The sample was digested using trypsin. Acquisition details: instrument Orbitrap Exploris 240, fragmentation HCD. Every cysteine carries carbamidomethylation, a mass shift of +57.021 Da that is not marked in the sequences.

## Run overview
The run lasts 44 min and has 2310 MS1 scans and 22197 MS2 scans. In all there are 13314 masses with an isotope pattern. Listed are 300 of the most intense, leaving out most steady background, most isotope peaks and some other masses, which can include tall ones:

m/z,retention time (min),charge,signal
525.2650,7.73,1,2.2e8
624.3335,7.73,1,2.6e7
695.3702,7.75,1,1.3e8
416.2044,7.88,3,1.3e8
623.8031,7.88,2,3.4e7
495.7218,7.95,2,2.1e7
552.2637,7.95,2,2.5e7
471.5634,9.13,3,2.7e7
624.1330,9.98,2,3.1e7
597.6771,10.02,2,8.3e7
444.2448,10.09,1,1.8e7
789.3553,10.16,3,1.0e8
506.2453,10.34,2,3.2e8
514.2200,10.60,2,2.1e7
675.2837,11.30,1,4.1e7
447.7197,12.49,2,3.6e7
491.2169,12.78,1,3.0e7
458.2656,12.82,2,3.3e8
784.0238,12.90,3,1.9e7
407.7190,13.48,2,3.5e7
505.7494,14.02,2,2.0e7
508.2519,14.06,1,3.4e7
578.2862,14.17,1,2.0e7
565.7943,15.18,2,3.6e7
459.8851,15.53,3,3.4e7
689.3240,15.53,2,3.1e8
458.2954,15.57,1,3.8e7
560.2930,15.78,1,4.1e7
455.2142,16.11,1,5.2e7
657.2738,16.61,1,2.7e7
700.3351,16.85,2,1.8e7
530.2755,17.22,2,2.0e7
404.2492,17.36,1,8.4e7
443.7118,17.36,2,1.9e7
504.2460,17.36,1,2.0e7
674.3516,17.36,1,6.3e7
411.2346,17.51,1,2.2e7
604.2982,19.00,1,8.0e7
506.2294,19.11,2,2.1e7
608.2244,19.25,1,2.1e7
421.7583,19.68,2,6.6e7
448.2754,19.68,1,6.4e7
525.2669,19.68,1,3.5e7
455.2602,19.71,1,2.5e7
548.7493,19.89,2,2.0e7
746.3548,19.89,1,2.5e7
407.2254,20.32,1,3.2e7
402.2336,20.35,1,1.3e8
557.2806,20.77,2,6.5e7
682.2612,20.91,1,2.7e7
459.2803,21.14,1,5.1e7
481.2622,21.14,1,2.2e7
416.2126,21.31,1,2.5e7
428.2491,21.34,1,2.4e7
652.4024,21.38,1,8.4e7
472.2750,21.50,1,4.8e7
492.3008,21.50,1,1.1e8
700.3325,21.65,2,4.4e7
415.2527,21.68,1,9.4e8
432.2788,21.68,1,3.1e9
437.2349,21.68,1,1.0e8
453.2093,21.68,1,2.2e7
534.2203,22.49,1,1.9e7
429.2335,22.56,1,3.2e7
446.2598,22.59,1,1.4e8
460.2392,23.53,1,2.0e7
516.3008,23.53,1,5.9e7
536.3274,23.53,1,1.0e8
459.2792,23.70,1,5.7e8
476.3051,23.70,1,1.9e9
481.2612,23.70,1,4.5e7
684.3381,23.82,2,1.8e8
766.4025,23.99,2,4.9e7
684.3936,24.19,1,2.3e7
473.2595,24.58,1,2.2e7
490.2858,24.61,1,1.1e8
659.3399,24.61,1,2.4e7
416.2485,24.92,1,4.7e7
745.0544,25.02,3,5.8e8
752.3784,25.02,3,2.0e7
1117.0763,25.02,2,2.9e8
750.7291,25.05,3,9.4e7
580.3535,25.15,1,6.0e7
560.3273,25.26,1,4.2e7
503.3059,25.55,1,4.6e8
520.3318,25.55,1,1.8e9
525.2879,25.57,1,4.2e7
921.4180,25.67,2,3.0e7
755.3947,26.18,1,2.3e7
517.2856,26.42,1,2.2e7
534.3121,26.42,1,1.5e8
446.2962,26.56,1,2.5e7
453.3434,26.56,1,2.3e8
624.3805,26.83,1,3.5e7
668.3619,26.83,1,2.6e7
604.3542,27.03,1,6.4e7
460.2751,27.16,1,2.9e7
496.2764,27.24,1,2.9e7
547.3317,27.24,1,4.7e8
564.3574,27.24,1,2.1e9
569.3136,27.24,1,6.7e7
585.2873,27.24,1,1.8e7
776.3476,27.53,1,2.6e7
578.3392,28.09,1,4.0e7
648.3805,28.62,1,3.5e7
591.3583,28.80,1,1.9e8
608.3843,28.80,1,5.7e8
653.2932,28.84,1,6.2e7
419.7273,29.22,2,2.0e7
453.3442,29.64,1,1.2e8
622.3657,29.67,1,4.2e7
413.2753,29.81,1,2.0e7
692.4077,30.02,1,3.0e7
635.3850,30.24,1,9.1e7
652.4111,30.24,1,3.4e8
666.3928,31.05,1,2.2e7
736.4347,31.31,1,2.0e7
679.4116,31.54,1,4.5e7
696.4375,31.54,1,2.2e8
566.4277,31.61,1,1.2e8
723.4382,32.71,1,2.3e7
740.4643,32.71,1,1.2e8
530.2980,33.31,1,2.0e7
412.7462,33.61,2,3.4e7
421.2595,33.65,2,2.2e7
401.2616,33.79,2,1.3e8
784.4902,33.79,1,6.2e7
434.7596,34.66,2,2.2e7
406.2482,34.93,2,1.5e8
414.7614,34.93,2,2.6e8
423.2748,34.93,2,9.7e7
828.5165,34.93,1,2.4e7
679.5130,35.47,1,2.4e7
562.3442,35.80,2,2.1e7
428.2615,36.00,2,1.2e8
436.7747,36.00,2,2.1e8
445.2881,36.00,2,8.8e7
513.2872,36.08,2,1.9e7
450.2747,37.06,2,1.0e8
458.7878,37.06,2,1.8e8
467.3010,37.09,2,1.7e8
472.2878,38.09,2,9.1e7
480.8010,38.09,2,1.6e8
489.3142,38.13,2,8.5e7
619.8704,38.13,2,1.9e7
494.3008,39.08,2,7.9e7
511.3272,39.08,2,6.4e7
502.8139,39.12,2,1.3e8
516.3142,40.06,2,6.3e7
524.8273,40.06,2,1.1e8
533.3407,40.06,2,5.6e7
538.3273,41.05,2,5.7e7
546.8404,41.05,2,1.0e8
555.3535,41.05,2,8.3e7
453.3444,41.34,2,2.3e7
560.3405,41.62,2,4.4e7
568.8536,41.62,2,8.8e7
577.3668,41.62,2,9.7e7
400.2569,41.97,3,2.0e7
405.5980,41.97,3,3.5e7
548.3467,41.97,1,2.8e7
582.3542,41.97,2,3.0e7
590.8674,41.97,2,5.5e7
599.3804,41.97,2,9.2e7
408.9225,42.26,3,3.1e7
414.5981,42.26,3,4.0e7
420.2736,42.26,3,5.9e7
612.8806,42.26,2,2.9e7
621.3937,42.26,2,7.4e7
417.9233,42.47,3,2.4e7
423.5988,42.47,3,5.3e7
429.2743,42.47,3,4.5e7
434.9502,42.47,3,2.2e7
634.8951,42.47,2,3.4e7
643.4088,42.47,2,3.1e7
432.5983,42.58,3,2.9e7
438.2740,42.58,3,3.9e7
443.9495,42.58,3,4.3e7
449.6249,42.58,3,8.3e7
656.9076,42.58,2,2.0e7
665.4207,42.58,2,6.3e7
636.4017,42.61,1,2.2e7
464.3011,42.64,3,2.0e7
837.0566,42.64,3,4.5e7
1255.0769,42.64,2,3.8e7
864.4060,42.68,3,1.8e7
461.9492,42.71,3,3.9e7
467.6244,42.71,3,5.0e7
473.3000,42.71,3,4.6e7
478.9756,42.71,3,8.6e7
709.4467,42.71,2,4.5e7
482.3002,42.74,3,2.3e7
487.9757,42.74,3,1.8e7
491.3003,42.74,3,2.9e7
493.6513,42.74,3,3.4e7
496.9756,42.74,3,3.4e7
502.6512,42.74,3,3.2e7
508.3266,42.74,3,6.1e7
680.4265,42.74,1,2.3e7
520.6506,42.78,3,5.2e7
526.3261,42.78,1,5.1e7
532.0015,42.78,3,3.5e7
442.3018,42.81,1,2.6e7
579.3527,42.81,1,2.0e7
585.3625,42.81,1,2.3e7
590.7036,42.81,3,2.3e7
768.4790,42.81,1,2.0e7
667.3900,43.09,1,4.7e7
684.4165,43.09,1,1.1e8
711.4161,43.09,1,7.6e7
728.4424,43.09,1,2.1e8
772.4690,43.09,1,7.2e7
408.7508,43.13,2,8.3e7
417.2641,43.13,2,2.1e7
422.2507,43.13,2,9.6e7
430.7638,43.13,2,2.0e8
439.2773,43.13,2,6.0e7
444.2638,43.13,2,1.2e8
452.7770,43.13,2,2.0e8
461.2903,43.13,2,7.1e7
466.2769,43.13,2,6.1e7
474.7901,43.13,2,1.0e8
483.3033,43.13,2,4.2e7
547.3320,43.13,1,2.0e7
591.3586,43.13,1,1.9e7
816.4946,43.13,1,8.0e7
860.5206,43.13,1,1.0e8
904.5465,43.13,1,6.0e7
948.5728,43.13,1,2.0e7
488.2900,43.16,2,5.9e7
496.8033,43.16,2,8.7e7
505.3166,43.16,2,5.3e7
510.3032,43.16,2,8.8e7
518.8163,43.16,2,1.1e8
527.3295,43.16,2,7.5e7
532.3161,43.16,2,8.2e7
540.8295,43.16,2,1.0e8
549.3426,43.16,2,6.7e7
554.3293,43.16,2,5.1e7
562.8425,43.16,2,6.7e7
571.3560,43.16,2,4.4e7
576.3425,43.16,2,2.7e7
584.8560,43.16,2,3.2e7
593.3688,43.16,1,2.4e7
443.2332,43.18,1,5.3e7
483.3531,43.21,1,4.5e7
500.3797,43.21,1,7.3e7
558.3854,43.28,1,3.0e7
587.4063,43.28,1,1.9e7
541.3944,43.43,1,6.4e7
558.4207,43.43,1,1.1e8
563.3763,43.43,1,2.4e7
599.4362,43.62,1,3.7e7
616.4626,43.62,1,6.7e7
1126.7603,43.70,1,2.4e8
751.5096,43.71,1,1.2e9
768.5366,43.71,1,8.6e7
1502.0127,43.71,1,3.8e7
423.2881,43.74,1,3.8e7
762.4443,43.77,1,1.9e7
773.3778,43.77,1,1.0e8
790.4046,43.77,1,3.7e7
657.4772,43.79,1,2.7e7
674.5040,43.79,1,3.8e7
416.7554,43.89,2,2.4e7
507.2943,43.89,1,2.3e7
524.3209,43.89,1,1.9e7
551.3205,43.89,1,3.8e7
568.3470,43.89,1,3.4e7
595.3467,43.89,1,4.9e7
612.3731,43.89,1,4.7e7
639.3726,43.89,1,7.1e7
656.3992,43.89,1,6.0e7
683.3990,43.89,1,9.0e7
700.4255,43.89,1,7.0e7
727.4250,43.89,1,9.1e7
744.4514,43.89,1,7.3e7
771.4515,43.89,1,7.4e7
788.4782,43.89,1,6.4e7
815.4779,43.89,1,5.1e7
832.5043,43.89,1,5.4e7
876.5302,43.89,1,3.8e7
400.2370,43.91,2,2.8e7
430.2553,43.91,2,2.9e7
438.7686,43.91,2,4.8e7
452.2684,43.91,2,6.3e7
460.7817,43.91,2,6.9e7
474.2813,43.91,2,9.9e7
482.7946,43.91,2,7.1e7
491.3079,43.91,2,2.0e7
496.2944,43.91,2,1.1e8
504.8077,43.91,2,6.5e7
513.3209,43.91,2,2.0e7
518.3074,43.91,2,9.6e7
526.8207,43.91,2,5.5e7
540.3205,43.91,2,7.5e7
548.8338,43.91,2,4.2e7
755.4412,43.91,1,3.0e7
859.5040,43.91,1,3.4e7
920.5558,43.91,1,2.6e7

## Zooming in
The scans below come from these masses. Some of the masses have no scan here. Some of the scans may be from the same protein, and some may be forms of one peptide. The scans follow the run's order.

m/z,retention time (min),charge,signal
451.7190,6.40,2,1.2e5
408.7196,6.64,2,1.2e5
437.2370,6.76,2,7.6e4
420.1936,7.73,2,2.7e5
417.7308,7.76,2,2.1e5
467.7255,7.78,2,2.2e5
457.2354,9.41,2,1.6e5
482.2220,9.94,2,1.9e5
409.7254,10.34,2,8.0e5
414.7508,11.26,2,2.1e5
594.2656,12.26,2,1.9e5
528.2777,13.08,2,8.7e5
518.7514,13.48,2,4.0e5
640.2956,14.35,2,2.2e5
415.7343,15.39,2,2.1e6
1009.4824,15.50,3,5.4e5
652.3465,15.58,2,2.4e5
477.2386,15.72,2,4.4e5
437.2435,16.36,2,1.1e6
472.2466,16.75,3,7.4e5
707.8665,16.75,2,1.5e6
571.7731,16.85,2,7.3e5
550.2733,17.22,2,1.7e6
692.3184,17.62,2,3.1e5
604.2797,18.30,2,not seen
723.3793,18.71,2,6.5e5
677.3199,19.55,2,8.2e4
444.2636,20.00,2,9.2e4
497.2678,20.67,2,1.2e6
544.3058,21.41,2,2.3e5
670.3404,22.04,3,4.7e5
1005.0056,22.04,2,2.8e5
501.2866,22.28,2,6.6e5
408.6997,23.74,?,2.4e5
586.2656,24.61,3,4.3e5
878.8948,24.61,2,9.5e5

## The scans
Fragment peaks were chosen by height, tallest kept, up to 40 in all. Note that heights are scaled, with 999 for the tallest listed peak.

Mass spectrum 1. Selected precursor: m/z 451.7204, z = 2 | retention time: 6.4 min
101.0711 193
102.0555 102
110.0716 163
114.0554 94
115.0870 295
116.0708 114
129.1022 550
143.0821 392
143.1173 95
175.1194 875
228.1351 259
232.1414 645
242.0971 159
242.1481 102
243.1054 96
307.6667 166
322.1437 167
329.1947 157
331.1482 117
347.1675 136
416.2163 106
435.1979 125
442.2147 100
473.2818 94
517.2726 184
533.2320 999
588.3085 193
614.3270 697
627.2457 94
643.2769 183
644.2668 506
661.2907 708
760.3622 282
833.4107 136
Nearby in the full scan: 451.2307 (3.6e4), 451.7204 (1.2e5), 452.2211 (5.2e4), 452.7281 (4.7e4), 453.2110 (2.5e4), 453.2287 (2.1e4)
Interpreted peaks:
m/z 175.1194: y(1)+
m/z 232.1414: y(2)+
m/z 347.1675: y(3)+
m/z 533.2320: y(5)+
m/z 661.2907: y(6)+
m/z 331.1482: y(6)++
m/z 760.3622: y(7)+
m/z 143.0821: b(2)+
m/z 242.1481: b(3)+
m/z 643.2769: y(6)-H2O+
m/z 644.2668: y(6)-NH3+
m/z 322.1437: y(6)-H2O++
m/z 115.0870: a(2)+
m/z 228.1351: internal-VQ
m/z 101.0711: imm Q
m/z 102.0555: imm E
Matches: {"AAVQGEDGR": "99%"}

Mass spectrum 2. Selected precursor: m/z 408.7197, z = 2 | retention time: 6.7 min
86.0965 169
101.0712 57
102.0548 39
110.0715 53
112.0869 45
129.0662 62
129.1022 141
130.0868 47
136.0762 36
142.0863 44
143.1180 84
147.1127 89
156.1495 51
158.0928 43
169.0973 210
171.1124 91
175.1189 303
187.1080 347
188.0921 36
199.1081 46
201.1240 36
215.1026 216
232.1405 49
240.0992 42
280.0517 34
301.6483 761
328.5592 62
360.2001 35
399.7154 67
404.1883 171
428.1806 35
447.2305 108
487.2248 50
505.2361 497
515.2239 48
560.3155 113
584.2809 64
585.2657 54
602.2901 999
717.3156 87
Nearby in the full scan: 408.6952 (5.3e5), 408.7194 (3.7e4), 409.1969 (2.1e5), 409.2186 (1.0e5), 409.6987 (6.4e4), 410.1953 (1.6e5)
Interpreted peaks:
m/z 175.1189: y(1)+
m/z 360.2001: y(3)+
m/z 447.2305: y(4)+
m/z 560.3155: y(5)+
m/z 158.0928: y(1)-NH3+
m/z 240.0992: b(2)-NH3+
m/z 101.0712: a(1)+
m/z 399.7154: precursor-H2O++
m/z 86.0965: imm L/I
m/z 112.0869: imm R-NH3
Matches: {"QQLSNAR": "98%"}
Probable second peptide in the scan: VDPTNDR (2+), giving b(2)+ 215.1026, y(3)+ 404.1883, y(4)+ 505.2361, y(5)+ 602.2901, y(6)+ 717.3156

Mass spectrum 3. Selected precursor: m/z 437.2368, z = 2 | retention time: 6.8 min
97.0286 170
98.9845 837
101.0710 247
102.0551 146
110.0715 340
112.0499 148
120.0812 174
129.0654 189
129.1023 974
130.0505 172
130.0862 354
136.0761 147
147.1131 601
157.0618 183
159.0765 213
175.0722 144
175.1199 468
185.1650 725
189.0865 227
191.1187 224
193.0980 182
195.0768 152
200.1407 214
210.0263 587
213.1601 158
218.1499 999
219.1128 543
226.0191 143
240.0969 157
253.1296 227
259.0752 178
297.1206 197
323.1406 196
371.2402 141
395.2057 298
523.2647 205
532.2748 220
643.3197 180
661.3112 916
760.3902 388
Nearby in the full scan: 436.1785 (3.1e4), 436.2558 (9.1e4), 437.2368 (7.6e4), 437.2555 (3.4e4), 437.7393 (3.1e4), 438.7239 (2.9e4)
Interpreted peaks:
m/z 147.1131: y(1)+
m/z 218.1499: y(2)+
m/z 532.2748: y(5)+
m/z 661.3112: y(6)+
m/z 760.3902: y(7)+
m/z 213.1601: b(2)+
m/z 129.1023: y(1)-H2O+
m/z 130.0862: y(1)-NH3+
m/z 200.1407: y(2)-H2O+
m/z 185.1650: a(2)+
m/z 101.0710: imm Q
m/z 102.0551: imm E
Matches: {"IVEQGEAK": "99%"}

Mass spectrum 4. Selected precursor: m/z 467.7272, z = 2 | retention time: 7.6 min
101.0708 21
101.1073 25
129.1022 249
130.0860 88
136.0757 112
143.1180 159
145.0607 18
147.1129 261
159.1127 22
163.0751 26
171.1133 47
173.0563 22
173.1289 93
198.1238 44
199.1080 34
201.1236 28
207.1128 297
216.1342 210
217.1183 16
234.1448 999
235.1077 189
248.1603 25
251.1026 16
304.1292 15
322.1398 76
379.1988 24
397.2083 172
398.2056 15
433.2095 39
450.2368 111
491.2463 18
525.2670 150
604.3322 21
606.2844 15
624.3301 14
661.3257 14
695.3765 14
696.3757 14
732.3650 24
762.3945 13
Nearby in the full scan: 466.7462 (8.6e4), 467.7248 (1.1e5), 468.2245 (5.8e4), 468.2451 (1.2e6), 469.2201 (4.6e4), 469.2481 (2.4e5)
Interpreted peaks:
m/z 147.1129: y(1)+
m/z 248.1603: y(2)+
m/z 491.2463: y(4)+
m/z 604.3322: y(5)+
m/z 762.3945: y(7)+
m/z 173.0563: b(2)+
m/z 129.1022: y(1)-H2O+
m/z 130.0860: y(1)-NH3+
m/z 145.0607: a(2)+
m/z 101.0708: imm Q
m/z 101.1073: imm K
Matches: {"DGGTIQDTK": "90%"}

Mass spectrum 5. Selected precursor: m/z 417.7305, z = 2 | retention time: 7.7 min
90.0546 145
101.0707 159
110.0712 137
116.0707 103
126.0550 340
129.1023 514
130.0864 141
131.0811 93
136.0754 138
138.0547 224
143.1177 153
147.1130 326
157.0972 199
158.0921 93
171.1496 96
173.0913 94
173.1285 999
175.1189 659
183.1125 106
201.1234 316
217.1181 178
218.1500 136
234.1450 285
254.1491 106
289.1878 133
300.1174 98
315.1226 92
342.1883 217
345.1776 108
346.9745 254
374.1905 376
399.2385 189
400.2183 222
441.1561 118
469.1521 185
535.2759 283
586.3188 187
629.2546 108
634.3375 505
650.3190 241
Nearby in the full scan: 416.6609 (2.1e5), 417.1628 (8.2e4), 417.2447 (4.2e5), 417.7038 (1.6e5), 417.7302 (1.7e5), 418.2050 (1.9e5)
Interpreted peaks:
m/z 147.1130: y(1)+
m/z 234.1450: y(2)+
m/z 535.2759: y(5)+
m/z 634.3375: y(6)+
m/z 201.1234: b(2)+
m/z 129.1023: y(1)-H2O+
m/z 130.0864: y(1)-NH3+
m/z 217.1181: y(2)-NH3+
m/z 345.1776: y(3)-H2O+
m/z 183.1125: b(2)-H2O+
m/z 173.1285: a(2)+
Matches: {"TVVTAESK": "99%"}

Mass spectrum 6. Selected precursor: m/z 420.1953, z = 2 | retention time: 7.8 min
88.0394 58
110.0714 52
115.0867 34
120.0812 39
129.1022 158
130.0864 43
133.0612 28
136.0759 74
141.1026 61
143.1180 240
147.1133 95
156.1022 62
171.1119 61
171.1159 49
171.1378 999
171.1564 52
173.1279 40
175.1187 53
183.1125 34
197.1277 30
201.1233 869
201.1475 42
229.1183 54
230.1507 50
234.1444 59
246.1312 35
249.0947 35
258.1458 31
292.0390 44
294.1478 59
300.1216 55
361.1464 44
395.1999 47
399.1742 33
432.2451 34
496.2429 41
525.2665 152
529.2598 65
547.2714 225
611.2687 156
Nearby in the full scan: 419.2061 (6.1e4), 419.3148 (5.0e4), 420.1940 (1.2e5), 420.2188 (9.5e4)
Interpreted peaks:
m/z 147.1133: y(1)+
m/z 294.1478: y(2)+
m/z 395.1999: y(3)+
m/z 496.2429: y(4)+
m/z 611.2687: y(5)+
m/z 229.1183: b(2)+
m/z 129.1022: y(1)-H2O+
m/z 130.0864: y(1)-NH3+
m/z 230.1507: y(2)-CH4SO+
m/z 432.2451: y(4)-CH4SO+
m/z 547.2714: y(5)-CH4SO+
m/z 88.0394: a(1)+
m/z 201.1233: a(2)+
Matches: {"DIDTTM(+15.99)K": "99%"}

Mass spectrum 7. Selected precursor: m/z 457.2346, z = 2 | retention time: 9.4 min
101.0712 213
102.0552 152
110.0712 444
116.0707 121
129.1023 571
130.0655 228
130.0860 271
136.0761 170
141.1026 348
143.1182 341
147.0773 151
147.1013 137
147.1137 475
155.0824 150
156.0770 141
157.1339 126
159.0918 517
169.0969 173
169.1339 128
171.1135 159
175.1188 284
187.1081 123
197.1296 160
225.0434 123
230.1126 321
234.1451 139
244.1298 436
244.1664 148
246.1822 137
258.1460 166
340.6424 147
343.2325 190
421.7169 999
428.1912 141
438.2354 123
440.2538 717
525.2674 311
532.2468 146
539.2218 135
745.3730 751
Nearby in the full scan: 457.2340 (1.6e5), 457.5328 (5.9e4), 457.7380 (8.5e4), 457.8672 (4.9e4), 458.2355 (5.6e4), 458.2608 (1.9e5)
Interpreted peaks:
m/z 147.1137: y(1)+
m/z 246.1822: y(2)+
m/z 343.2325: y(3)+
m/z 745.3730: y(7)+
m/z 421.7169: y(8)++
m/z 169.0969: b(2)+
m/z 129.1023: y(1)-H2O+
m/z 130.0860: y(1)-NH3+
m/z 141.1026: a(2)+
m/z 102.0552: imm E
Matches: {"APGDETPVK": "99%"}

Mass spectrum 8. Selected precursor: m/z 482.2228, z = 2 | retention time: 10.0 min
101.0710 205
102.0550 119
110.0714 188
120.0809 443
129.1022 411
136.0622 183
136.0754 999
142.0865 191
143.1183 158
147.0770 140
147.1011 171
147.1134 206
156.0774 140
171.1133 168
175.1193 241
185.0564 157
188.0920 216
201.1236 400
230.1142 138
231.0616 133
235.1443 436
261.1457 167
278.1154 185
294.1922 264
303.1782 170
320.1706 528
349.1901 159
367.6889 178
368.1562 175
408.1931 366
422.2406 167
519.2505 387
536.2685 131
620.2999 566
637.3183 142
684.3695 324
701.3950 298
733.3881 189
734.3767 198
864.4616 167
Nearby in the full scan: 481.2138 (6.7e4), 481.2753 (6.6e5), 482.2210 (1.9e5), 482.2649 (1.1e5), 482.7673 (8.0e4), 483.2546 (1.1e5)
Interpreted peaks:
m/z 175.1193: y(1)+
m/z 303.1782: y(2)+
m/z 519.2505: y(4)+
m/z 620.2999: y(5)+
m/z 733.3881: y(6)+
m/z 231.0616: b(2)+
m/z 101.0710: imm Q
m/z 102.0550: imm E
Matches: {"DDLTSEQR": "99%"}

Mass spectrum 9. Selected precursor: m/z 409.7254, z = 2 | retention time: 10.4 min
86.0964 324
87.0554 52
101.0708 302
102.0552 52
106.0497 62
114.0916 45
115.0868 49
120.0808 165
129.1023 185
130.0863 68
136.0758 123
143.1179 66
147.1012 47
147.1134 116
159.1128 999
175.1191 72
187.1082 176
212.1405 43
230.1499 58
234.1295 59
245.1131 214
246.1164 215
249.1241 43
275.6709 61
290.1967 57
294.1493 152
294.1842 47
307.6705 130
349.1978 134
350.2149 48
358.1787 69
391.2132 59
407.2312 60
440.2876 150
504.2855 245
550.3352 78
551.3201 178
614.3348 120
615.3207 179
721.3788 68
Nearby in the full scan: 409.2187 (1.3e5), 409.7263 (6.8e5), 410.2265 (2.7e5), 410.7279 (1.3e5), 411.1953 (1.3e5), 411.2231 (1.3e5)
Interpreted peaks:
m/z 147.1134: y(1)+
m/z 294.1493: y(2)+
m/z 407.2312: y(3)+
m/z 504.2855: y(4)+
m/z 187.1082: b(2)+
m/z 129.1023: y(1)-H2O+
m/z 130.0863: y(1)-NH3+
m/z 230.1499: y(2)-CH4SO+
m/z 440.2876: y(4)-CH4SO+
m/z 615.3207: y(5)-NH3+
m/z 159.1128: a(2)+
m/z 358.1787: internal-PLM(+15.99)
m/z 86.0964: imm L/I
m/z 101.0708: imm Q
Matches: {"SVQPLM(+15.99)K": "99%"}

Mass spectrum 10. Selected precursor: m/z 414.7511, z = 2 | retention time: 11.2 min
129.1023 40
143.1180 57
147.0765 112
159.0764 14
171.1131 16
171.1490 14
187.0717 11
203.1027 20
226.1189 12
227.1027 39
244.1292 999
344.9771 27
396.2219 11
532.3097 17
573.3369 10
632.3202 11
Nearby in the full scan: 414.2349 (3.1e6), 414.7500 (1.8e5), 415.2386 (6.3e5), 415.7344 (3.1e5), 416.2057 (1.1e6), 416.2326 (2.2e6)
Interpreted peaks:
m/z 573.3369: y(5)+
m/z 129.1023: a(2)+
Matches: {"GVVVNNVK": "60%"}

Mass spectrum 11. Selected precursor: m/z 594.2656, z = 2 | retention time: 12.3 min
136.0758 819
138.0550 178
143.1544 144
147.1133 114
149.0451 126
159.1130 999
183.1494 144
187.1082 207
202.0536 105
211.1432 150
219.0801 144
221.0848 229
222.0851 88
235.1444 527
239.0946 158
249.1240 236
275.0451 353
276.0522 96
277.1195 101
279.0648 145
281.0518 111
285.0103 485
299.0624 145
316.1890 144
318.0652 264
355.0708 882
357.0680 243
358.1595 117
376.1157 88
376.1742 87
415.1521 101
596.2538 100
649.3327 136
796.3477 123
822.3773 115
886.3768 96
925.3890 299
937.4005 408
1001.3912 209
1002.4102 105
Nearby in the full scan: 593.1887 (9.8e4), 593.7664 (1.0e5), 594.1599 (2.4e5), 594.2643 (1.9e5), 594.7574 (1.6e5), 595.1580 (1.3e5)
Interpreted peaks:
m/z 147.1133: y(1)+
m/z 796.3477: y(6)+
m/z 925.3890: y(7)+
m/z 235.1444: a(2)+
m/z 136.0758: imm Y
Matches: {"YVEDNYQEK": "90%"}

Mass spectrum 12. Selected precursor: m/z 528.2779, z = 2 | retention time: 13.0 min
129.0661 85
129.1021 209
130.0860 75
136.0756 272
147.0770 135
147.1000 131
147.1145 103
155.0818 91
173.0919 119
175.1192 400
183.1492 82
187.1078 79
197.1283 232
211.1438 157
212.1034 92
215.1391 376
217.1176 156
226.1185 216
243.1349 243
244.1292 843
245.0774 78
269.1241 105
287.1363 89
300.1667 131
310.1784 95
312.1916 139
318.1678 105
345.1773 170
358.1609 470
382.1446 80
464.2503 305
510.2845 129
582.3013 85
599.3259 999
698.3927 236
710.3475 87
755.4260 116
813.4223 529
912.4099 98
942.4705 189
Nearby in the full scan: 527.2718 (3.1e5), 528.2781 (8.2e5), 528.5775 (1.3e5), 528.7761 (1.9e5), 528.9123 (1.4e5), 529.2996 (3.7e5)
Interpreted peaks:
m/z 175.1192: y(1)+
m/z 599.3259: y(5)+
m/z 300.1667: y(5)++
m/z 698.3927: y(6)+
m/z 813.4223: y(7)+
m/z 942.4705: y(8)+
m/z 243.1349: b(2)+
m/z 358.1609: b(3)+
m/z 582.3013: y(5)-NH3+
m/z 215.1391: a(2)+
m/z 197.1283: internal-VP
m/z 226.1185: internal-PQ
m/z 245.0774: internal-ED
Matches: {"IEDVPQAQR": "99%"}

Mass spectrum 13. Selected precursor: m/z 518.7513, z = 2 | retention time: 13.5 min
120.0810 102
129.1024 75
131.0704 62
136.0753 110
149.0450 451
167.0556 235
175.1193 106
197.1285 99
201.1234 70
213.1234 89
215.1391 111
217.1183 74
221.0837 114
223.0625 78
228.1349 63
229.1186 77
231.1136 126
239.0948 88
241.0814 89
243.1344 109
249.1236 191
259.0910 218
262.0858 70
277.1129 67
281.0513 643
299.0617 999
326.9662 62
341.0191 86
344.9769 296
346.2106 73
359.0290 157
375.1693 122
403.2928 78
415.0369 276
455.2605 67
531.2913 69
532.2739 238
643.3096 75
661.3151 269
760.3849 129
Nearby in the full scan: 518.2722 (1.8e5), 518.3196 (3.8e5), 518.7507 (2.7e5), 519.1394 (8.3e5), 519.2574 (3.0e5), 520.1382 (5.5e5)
Interpreted peaks:
m/z 346.2106: y(4)+
m/z 532.2739: y(6)+
m/z 661.3151: y(7)+
m/z 760.3849: y(8)+
m/z 129.1024: y(1)-H2O+
m/z 201.1234: y(2)-NH3+
m/z 643.3096: y(7)-H2O+
m/z 249.1236: a(2)+
m/z 120.0810: imm F
Matches: {"EFVEGEAGAK": "90%"}

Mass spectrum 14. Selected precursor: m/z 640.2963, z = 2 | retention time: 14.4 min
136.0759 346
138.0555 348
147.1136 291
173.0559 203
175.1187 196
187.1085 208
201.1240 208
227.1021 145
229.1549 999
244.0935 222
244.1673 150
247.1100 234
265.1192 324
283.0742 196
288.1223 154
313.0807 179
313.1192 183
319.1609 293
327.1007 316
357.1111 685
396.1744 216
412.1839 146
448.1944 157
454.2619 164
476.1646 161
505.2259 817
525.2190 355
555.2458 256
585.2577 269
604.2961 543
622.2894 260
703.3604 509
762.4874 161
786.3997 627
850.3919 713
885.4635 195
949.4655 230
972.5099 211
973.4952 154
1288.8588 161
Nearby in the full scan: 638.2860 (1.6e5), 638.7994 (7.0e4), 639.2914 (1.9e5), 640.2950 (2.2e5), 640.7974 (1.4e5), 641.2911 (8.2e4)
Interpreted peaks:
m/z 147.1136: y(1)+
m/z 319.1609: y(3)+
m/z 505.2259: y(5)+
m/z 604.2961: y(6)+
m/z 703.3604: y(7)+
m/z 850.3919: y(8)+
m/z 949.4655: y(9)+
m/z 173.0559: b(2)+
m/z 244.0935: b(3)+
m/z 786.3997: y(8)-CH4SO+
m/z 885.4635: y(9)-CH4SO+
m/z 313.1192: b(4)-H2O+
m/z 412.1839: b(5)-H2O+
Matches: {"GDASVM(+15.99)VVGEGDK": "99%"}

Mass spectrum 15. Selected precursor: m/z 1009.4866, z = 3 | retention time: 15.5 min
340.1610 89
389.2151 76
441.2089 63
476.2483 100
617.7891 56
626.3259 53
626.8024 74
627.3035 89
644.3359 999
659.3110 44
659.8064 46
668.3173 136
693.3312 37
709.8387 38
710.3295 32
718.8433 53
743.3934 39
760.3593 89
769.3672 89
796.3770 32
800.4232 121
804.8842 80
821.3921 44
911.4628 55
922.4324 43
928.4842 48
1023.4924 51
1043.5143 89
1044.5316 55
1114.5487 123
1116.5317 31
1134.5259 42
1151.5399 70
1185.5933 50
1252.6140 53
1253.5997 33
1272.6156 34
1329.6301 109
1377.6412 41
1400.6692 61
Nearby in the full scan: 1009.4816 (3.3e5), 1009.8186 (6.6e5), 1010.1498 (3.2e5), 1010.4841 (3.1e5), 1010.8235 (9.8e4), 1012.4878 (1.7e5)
Interpreted peaks:
m/z 389.2151: y(4)+
m/z 476.2483: y(5)+
m/z 644.3359: y(7)+
m/z 743.3934: y(8)+
m/z 800.4232: y(9)+
m/z 928.4842: y(10)+
m/z 1043.5143: y(11)+
m/z 1114.5487: y(12)+
m/z 1185.5933: y(13)+
m/z 1272.6156: y(14)+
m/z 1329.6301: y(15)+
m/z 1400.6692: y(16)+
m/z 340.1610: b(3)+
m/z 693.3312: b(6)+
m/z 821.3921: b(7)+
m/z 922.4324: b(8)+
m/z 1023.4924: b(9)+
m/z 1151.5399: b(10)+
m/z 1252.6140: b(11)+
m/z 626.3259: y(7)-H2O+
m/z 627.3035: y(7)-NH3+
m/z 911.4628: y(10)-NH3+
m/z 1134.5259: b(10)-NH3+
m/z 441.2089: internal-PASGQ
Matches: {"NPQPQQQTTQTTTTAAGSAADQGVPASGQGK": "99%"}

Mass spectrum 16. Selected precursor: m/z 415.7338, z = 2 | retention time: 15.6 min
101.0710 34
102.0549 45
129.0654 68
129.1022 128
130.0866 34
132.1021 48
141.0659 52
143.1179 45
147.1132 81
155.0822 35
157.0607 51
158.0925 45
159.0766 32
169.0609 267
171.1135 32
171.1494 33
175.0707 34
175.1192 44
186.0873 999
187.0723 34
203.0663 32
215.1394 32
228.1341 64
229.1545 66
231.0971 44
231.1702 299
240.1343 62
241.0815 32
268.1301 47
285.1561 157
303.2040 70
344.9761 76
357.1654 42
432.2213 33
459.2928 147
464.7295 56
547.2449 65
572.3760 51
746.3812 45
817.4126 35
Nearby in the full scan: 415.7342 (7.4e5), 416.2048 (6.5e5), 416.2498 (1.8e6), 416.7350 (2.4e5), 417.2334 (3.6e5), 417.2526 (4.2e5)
Interpreted peaks:
m/z 147.1132: y(1)+
m/z 303.2040: y(3)+
m/z 459.2928: y(5)+
m/z 572.3760: y(6)+
m/z 129.1022: y(1)-H2O+
m/z 130.0866: y(1)-NH3+
m/z 229.1545: y(2)-NH3+
m/z 241.0815: b(2)-H2O+
m/z 102.0549: a(1)+
m/z 231.0971: a(2)+
Matches: {"EEIGVGVK": "99%"}
Probable second peptide in the scan: SDVQAAKDDAAR (3+), giving y(1)+ 175.1192, b(2)+ 203.0663, y(4)+ 432.2213, y(5)+ 547.2449, y(7)+ 746.3812, y(8)+ 817.4126

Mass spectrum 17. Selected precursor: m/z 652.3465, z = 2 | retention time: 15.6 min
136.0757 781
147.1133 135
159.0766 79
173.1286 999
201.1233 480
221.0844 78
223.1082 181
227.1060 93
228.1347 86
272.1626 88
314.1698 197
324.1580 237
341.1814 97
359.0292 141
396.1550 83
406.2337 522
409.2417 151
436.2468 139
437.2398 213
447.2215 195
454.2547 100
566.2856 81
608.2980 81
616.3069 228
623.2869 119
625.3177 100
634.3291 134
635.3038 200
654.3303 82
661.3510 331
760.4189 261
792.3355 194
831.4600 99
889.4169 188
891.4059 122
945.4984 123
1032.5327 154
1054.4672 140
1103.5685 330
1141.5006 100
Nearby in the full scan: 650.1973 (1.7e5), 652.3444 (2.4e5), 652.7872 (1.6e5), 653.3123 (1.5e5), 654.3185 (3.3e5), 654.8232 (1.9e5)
Interpreted peaks:
m/z 147.1133: y(1)+
m/z 447.2215: y(4)+
m/z 661.3510: y(6)+
m/z 760.4189: y(7)+
m/z 831.4600: y(8)+
m/z 945.4984: y(9)+
m/z 1032.5327: y(10)+
m/z 1103.5685: y(11)+
m/z 201.1233: b(2)+
m/z 272.1626: b(3)+
m/z 341.1814: b(4)-H2O+
m/z 173.1286: a(2)+
m/z 159.0766: internal-AS
m/z 228.1347: internal-IN
Matches: {"TVASNAVTINGEK": "99%"}
Probable second peptide in the scan: YSYVDENGETK (2+), giving y(7)+ 792.3355, y(8)+ 891.4059, y(9)+ 1054.4672, y(10)+ 1141.5006

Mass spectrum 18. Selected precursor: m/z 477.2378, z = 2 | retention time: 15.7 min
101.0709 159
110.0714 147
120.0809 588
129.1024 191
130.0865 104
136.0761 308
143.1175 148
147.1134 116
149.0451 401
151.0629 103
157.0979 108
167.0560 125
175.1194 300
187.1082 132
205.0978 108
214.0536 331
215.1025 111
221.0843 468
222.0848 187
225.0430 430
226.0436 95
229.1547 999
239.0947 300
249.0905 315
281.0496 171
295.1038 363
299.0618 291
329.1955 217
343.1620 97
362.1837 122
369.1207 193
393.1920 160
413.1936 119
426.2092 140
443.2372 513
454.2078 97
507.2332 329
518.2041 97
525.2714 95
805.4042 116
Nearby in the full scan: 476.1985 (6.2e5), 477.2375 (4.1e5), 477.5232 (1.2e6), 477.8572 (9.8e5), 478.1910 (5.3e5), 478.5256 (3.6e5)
Interpreted peaks:
m/z 147.1134: y(1)+
m/z 805.4042: y(9)+
m/z 205.0978: b(2)+
m/z 129.1024: y(1)-H2O+
m/z 130.0865: y(1)-NH3+
m/z 120.0809: imm F
Matches: {"FGGSSLADAK via the M+1 peak": "50%"}

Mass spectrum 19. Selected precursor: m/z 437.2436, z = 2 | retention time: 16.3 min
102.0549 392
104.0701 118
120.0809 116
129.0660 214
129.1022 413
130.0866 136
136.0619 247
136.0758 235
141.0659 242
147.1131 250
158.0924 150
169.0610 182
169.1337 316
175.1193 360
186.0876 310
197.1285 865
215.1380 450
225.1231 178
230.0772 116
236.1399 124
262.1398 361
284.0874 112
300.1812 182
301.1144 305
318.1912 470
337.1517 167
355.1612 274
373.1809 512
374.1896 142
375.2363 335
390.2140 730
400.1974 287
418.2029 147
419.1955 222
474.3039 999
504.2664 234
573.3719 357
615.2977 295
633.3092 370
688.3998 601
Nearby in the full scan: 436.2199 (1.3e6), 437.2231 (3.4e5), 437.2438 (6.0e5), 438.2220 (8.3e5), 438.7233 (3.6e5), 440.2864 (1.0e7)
Interpreted peaks:
m/z 175.1193: y(1)+
m/z 375.2363: y(3)+
m/z 474.3039: y(4)+
m/z 573.3719: y(5)+
m/z 688.3998: y(6)+
m/z 186.0876: b(2)+
m/z 301.1144: b(3)+
m/z 169.0610: b(2)-NH3+
m/z 284.0874: b(3)-NH3+
m/z 158.0924: a(2)+
Matches: {"ANDVVSIR": "99%"}

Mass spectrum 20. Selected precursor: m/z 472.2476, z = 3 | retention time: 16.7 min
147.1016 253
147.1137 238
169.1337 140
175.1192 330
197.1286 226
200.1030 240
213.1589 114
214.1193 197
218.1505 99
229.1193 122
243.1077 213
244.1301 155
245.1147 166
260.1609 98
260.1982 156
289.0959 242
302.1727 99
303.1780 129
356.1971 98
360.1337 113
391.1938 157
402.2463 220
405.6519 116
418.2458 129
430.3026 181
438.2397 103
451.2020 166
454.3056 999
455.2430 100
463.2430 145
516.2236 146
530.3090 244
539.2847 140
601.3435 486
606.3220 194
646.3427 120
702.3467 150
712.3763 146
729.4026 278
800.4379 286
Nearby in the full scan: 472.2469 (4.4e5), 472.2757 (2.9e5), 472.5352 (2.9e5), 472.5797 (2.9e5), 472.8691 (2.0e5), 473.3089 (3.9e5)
Interpreted peaks:
m/z 175.1192: y(1)+
m/z 303.1780: y(2)+
m/z 402.2463: y(3)+
m/z 530.3090: y(4)+
m/z 601.3435: y(5)+
m/z 729.4026: y(6)+
m/z 800.4379: y(7)+
m/z 516.2236: b(6)+
m/z 712.3763: y(6)-NH3+
m/z 200.1030: internal-GAA
m/z 289.0959: internal-CGA
m/z 360.1337: internal-CGAA
Matches: {"GVCGAAVAQAQVQR": "99%"}

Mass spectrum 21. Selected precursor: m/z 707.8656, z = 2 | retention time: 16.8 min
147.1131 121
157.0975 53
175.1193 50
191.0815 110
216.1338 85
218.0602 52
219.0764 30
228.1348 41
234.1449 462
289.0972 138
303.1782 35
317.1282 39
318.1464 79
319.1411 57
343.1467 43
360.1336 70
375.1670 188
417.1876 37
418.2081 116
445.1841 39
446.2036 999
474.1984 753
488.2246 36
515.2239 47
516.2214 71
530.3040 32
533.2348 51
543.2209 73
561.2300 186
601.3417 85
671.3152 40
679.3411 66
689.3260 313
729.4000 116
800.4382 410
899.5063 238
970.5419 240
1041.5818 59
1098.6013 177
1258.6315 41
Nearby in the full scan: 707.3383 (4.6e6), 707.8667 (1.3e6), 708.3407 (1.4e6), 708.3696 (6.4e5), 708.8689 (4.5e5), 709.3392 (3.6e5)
Same neutral mass as scan 20, at another charge and at about the same time. Shared peaks include that scan's b(6)+, y(1)+, y(2)+, y(4)+, y(5)+, y(6)+ and y(7)+.
Interpreted peaks:
m/z 175.1193: y(1)+
m/z 303.1782: y(2)+
m/z 530.3040: y(4)+
m/z 601.3417: y(5)+
m/z 729.4000: y(6)+
m/z 800.4382: y(7)+
m/z 899.5063: y(8)+
m/z 970.5419: y(9)+
m/z 1041.5818: y(10)+
m/z 1098.6013: y(11)+
m/z 1258.6315: y(12)+
m/z 157.0975: b(2)+
m/z 317.1282: b(3)+
m/z 445.1841: b(5)+
m/z 516.2214: b(6)+
m/z 289.0972: internal-CGA
m/z 360.1336: internal-CGAA
Matches: {"GVCGAAVAQAQVQR": "99%"}

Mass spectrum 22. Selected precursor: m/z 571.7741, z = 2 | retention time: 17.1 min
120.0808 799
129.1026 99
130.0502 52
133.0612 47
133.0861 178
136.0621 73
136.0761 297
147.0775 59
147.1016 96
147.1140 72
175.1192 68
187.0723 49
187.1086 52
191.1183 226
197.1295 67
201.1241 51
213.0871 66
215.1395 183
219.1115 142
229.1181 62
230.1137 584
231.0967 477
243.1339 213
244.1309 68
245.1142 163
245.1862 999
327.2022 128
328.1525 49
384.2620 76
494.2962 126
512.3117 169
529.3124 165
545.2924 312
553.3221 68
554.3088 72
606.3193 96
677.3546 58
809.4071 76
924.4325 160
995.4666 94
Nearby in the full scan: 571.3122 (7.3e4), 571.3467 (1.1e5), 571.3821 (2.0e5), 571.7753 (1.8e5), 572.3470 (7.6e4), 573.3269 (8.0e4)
Interpreted peaks:
m/z 147.1140: y(1)+
m/z 545.2924: y(5)+
m/z 809.4071: y(7)+
m/z 924.4325: y(8)+
m/z 995.4666: y(9)+
m/z 219.1115: b(2)+
m/z 129.1026: y(1)-H2O+
m/z 201.1241: y(2)-NH3+
m/z 191.1183: a(2)+
m/z 328.1525: internal-PET
m/z 120.0808: imm F
m/z 136.0761: imm Y
Matches: {"FADTYPETAK": "99%"}

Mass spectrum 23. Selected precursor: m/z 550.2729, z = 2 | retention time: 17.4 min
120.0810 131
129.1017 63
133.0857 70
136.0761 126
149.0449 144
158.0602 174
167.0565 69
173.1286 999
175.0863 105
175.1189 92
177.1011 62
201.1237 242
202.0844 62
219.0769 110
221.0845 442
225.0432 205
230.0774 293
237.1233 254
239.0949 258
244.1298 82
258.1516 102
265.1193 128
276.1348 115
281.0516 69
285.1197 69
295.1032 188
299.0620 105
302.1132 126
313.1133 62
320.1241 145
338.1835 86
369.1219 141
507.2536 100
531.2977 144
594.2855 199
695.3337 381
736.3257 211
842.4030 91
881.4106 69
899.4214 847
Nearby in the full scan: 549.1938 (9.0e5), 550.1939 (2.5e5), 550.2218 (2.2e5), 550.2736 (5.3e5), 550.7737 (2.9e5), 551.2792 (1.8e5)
Interpreted peaks:
m/z 175.1189: y(1)+
m/z 507.2536: y(5)+
m/z 594.2855: y(6)+
m/z 695.3337: y(7)+
m/z 842.4030: y(8)+
m/z 899.4214: y(9)+
m/z 201.1237: b(2)+
m/z 881.4106: y(9)-H2O+
m/z 173.1286: a(2)+
m/z 120.0810: imm F
Matches: {"SIGFTSSSTGR": "99%"}

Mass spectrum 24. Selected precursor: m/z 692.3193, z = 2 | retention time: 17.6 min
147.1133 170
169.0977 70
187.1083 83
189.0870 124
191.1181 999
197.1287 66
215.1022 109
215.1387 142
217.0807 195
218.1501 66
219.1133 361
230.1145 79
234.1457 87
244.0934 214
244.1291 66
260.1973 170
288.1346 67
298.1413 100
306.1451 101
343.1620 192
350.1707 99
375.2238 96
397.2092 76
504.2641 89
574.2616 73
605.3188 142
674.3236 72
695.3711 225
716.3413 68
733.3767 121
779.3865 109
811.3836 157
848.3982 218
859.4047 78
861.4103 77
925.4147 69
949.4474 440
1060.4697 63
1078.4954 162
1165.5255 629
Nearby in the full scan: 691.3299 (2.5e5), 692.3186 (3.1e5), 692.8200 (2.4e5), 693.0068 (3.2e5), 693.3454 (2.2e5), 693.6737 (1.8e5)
Interpreted peaks:
m/z 147.1133: y(1)+
m/z 260.1973: y(2)+
m/z 375.2238: y(3)+
m/z 504.2641: y(4)+
m/z 605.3188: y(5)+
m/z 733.3767: y(6)+
m/z 848.3982: y(7)+
m/z 949.4474: y(8)+
m/z 1078.4954: y(9)+
m/z 1165.5255: y(10)+
m/z 219.1133: b(2)+
m/z 306.1451: b(3)+
m/z 716.3413: y(6)-NH3+
m/z 1060.4697: y(9)-H2O+
m/z 574.2616: y(10)-H2O++
m/z 288.1346: b(3)-H2O+
m/z 191.1181: a(2)+
m/z 189.0870: internal-SE-CO
m/z 217.0807: internal-SE
m/z 230.1145: internal-QT
m/z 244.0934: internal-DQ
Matches: {"AFSETDQTEDLK": "99%"}

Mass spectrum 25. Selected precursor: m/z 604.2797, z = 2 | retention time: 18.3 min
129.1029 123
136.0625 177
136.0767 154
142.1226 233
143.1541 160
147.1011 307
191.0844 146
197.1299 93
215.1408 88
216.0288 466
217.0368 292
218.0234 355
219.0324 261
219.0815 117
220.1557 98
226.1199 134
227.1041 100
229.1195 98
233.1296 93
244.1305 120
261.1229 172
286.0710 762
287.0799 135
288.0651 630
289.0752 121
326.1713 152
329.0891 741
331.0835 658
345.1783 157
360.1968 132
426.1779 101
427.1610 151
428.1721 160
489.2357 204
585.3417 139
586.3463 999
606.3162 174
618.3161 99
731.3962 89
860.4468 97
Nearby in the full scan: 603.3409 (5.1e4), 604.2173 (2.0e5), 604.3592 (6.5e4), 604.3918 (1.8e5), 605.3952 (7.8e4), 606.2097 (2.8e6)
Interpreted peaks:
m/z 618.3161: y(6)+
m/z 731.3962: y(7)+
m/z 860.4468: y(8)+
m/z 219.0815: b(2)+
m/z 129.1029: y(1)-H2O+
m/z 244.1305: y(2)-H2O+
m/z 191.0844: a(2)+
Matches: {"M(+15.99)AEELADVADK": "90%"}

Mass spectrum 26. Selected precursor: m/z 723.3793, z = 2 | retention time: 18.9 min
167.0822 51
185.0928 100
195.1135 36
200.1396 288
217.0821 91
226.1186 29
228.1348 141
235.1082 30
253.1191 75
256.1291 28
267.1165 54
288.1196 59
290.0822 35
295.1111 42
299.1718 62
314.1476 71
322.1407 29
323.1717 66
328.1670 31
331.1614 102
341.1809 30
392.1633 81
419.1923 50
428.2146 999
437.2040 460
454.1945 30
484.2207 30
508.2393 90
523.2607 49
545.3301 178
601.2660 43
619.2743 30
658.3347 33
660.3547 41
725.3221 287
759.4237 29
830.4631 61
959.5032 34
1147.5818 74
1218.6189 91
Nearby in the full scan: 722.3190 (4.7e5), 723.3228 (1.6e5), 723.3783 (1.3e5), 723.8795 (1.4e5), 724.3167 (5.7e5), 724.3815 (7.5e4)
Interpreted peaks:
m/z 545.3301: y(5)+
m/z 660.3547: y(6)+
m/z 759.4237: y(7)+
m/z 830.4631: y(8)+
m/z 959.5032: y(9)+
m/z 1147.5818: y(11)+
m/z 1218.6189: y(12)+
m/z 228.1348: b(2)+
m/z 299.1718: b(3)+
m/z 200.1396: a(2)+
Matches: {"NIASTEAVDPTTVK": "99%"}

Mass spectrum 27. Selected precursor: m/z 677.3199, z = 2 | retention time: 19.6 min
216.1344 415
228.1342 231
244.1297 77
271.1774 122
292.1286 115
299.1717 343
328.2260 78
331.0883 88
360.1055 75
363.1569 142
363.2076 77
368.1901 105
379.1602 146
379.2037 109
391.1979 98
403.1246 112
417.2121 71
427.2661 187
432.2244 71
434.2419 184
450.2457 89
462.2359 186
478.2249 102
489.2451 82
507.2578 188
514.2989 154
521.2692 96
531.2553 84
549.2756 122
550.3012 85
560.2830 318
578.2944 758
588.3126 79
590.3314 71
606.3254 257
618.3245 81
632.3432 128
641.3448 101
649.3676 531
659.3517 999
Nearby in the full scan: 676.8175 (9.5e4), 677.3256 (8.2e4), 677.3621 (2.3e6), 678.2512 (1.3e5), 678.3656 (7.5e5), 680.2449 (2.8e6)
Interpreted peaks: none made
Matches: {"AQESYWAGNATR": "60%"}

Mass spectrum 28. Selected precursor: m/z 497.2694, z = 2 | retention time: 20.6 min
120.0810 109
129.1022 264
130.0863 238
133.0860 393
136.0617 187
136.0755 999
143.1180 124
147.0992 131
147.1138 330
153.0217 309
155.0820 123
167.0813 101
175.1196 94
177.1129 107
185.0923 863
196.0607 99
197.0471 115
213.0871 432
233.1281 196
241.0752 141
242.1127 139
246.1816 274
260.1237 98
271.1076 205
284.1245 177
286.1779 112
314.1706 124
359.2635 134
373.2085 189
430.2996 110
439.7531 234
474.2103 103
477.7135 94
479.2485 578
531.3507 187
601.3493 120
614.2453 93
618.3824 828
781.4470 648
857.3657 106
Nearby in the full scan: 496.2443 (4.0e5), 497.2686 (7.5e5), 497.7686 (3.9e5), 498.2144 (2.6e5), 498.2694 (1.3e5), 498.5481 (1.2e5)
Interpreted peaks:
m/z 147.1138: y(1)+
m/z 246.1816: y(2)+
m/z 359.2635: y(3)+
m/z 430.2996: y(4)+
m/z 531.3507: y(5)+
m/z 618.3824: y(6)+
m/z 781.4470: y(7)+
m/z 439.7531: y(8)++
m/z 213.0871: b(2)+
m/z 129.1022: y(1)-H2O+
m/z 130.0863: y(1)-NH3+
m/z 185.0923: a(2)+
m/z 242.1127: internal-STA-H2O
m/z 260.1237: internal-STA
m/z 286.1779: internal-TAL
m/z 373.2085: internal-STAL
m/z 136.0755: imm Y
Matches: {"DPYSTALVK": "99%"}

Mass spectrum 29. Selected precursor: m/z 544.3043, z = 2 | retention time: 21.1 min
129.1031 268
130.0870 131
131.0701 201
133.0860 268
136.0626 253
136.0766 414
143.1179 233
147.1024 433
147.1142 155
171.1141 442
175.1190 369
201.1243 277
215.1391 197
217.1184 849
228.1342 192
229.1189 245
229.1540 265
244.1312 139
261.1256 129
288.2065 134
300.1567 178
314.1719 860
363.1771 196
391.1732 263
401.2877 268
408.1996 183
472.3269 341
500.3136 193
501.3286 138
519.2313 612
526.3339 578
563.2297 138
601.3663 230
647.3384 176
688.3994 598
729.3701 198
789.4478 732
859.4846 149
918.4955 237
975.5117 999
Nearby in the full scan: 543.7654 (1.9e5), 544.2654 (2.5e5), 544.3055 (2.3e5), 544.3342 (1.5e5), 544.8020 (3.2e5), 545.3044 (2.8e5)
Interpreted peaks:
m/z 147.1142: y(1)+
m/z 647.3384: y(6)+
m/z 859.4846: y(8)+
m/z 229.1189: b(2)+
m/z 129.1031: y(1)-H2O+
m/z 130.0870: y(1)-NH3+
m/z 729.3701: y(7)-NH3+
m/z 201.1243: a(2)+
Matches: {"VELVTNDGLK": "90%"}
Probable second peptide in the scan: LGETSEAILR (2+), giving b(2)+ 171.1141, y(1)+ 175.1190, b(3)+ 300.1567, y(3)+ 401.2877, y(4)+ 472.3269, y(5)+ 601.3663, y(6)+ 688.3994, y(7)+ 789.4478, y(8)+ 918.4955, y(9)+ 975.5117

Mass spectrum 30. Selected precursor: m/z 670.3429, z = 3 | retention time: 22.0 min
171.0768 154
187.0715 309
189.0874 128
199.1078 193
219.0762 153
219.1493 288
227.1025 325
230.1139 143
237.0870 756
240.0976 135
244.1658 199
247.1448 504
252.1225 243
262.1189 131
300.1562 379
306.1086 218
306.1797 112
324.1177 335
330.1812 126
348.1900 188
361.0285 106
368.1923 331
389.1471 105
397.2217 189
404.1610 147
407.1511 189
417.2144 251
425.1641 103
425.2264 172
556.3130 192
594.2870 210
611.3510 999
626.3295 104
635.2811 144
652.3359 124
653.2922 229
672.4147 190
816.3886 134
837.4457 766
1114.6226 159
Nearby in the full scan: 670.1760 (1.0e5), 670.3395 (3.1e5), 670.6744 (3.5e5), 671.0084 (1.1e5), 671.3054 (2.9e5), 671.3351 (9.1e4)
Interpreted peaks:
m/z 244.1658: y(2)+
m/z 611.3510: y(6)+
m/z 306.1797: y(6)++
m/z 837.4457: y(8)+
m/z 187.0715: b(2)+
m/z 300.1562: b(3)+
m/z 816.3886: b(9)+
m/z 368.1923: internal-PAAQ
m/z 594.2870: internal-PEPAAQ
Matches: {"GEILGGM(+15.99)AAVEQPEPAAQPK": "90%"}

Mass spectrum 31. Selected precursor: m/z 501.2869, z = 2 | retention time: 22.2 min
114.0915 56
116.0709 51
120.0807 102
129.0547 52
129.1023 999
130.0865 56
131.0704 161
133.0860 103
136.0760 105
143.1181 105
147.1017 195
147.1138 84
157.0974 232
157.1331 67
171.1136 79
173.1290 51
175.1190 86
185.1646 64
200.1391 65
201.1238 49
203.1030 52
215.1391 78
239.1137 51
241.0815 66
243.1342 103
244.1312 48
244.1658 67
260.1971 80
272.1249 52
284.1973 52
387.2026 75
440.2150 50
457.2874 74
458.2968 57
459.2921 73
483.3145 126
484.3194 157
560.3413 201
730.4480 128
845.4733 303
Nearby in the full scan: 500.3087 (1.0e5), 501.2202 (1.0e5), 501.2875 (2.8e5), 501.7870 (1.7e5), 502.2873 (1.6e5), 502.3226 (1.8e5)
Interpreted peaks:
m/z 147.1138: y(1)+
m/z 260.1971: y(2)+
m/z 459.2921: y(4)+
m/z 560.3413: y(5)+
m/z 730.4480: y(7)+
m/z 845.4733: y(8)+
m/z 157.0974: b(2)+
m/z 272.1249: b(3)+
m/z 130.0865: y(1)-NH3+
m/z 129.1023: a(2)+
m/z 244.1312: a(3)+
m/z 143.1181: internal-GL-CO
m/z 171.1136: internal-GL
m/z 215.1391: internal-LT
Matches: {"GVDGLTAQLK": "99%"}

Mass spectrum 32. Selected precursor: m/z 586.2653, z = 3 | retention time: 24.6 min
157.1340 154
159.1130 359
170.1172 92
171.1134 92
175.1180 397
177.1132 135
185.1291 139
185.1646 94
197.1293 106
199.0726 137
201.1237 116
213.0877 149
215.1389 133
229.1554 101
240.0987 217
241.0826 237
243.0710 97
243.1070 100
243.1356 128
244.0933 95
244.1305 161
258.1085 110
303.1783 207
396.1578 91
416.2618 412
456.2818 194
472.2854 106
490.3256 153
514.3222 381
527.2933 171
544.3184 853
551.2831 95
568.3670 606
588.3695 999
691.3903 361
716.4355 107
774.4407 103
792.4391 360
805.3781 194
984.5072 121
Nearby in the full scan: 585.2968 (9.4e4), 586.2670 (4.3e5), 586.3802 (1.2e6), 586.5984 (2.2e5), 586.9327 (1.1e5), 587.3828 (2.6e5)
Interpreted peaks:
m/z 175.1180: y(1)+
m/z 303.1783: y(2)+
m/z 416.2618: y(3)+
m/z 544.3184: y(4)+
m/z 691.3903: y(5)+
m/z 792.4391: y(6)+
m/z 527.2933: y(4)-NH3+
m/z 241.0826: b(2)-H2O+
m/z 396.1578: internal-M(+15.99)TF
Matches: {"(+42.01)-SEQNSTEM(+15.99)TFQIQR": "90%"}

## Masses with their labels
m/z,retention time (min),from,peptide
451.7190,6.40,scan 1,AAVQGEDGR
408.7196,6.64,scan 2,QQLSNAR
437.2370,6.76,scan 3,IVEQGEAK
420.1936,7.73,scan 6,DIDTTM(+15.99)K
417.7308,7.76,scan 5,TVVTAESK
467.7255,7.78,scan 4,DGGTIQDTK
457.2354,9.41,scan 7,APGDETPVK
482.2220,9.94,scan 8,DDLTSEQR
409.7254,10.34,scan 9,SVQPLM(+15.99)K
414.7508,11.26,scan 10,GVVVNNVK (uncertain)
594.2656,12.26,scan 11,YVEDNYQEK
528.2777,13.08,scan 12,IEDVPQAQR
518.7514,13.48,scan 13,EFVEGEAGAK
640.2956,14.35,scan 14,GDASVM(+15.99)VVGEGDK
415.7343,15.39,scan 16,EEIGVGVK
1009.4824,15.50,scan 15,NPQPQQQTTQTTTTAAGSAADQGVPASGQGK
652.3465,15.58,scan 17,TVASNAVTINGEK
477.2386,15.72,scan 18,FGGSSLADAK via the M+1 peak (uncertain)
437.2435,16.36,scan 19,ANDVVSIR
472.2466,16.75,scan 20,GVCGAAVAQAQVQR
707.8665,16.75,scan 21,GVCGAAVAQAQVQR
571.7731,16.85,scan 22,FADTYPETAK
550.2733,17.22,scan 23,SIGFTSSSTGR
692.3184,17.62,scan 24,AFSETDQTEDLK
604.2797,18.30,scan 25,M(+15.99)AEELADVADK
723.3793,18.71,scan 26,NIASTEAVDPTTVK
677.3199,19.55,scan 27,AQESYWAGNATR (uncertain)
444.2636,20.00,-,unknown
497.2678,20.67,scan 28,DPYSTALVK
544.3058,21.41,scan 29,VELVTNDGLK
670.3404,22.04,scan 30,GEILGGM(+15.99)AAVEQPEPAAQPK
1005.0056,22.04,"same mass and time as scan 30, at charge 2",GEILGGM(+15.99)AAVEQPEPAAQPK
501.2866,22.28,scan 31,GVDGLTAQLK
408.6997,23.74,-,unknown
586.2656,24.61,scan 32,(+42.01)-SEQNSTEM(+15.99)TFQIQR
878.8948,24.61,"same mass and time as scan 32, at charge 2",(+42.01)-SEQNSTEM(+15.99)TFQIQR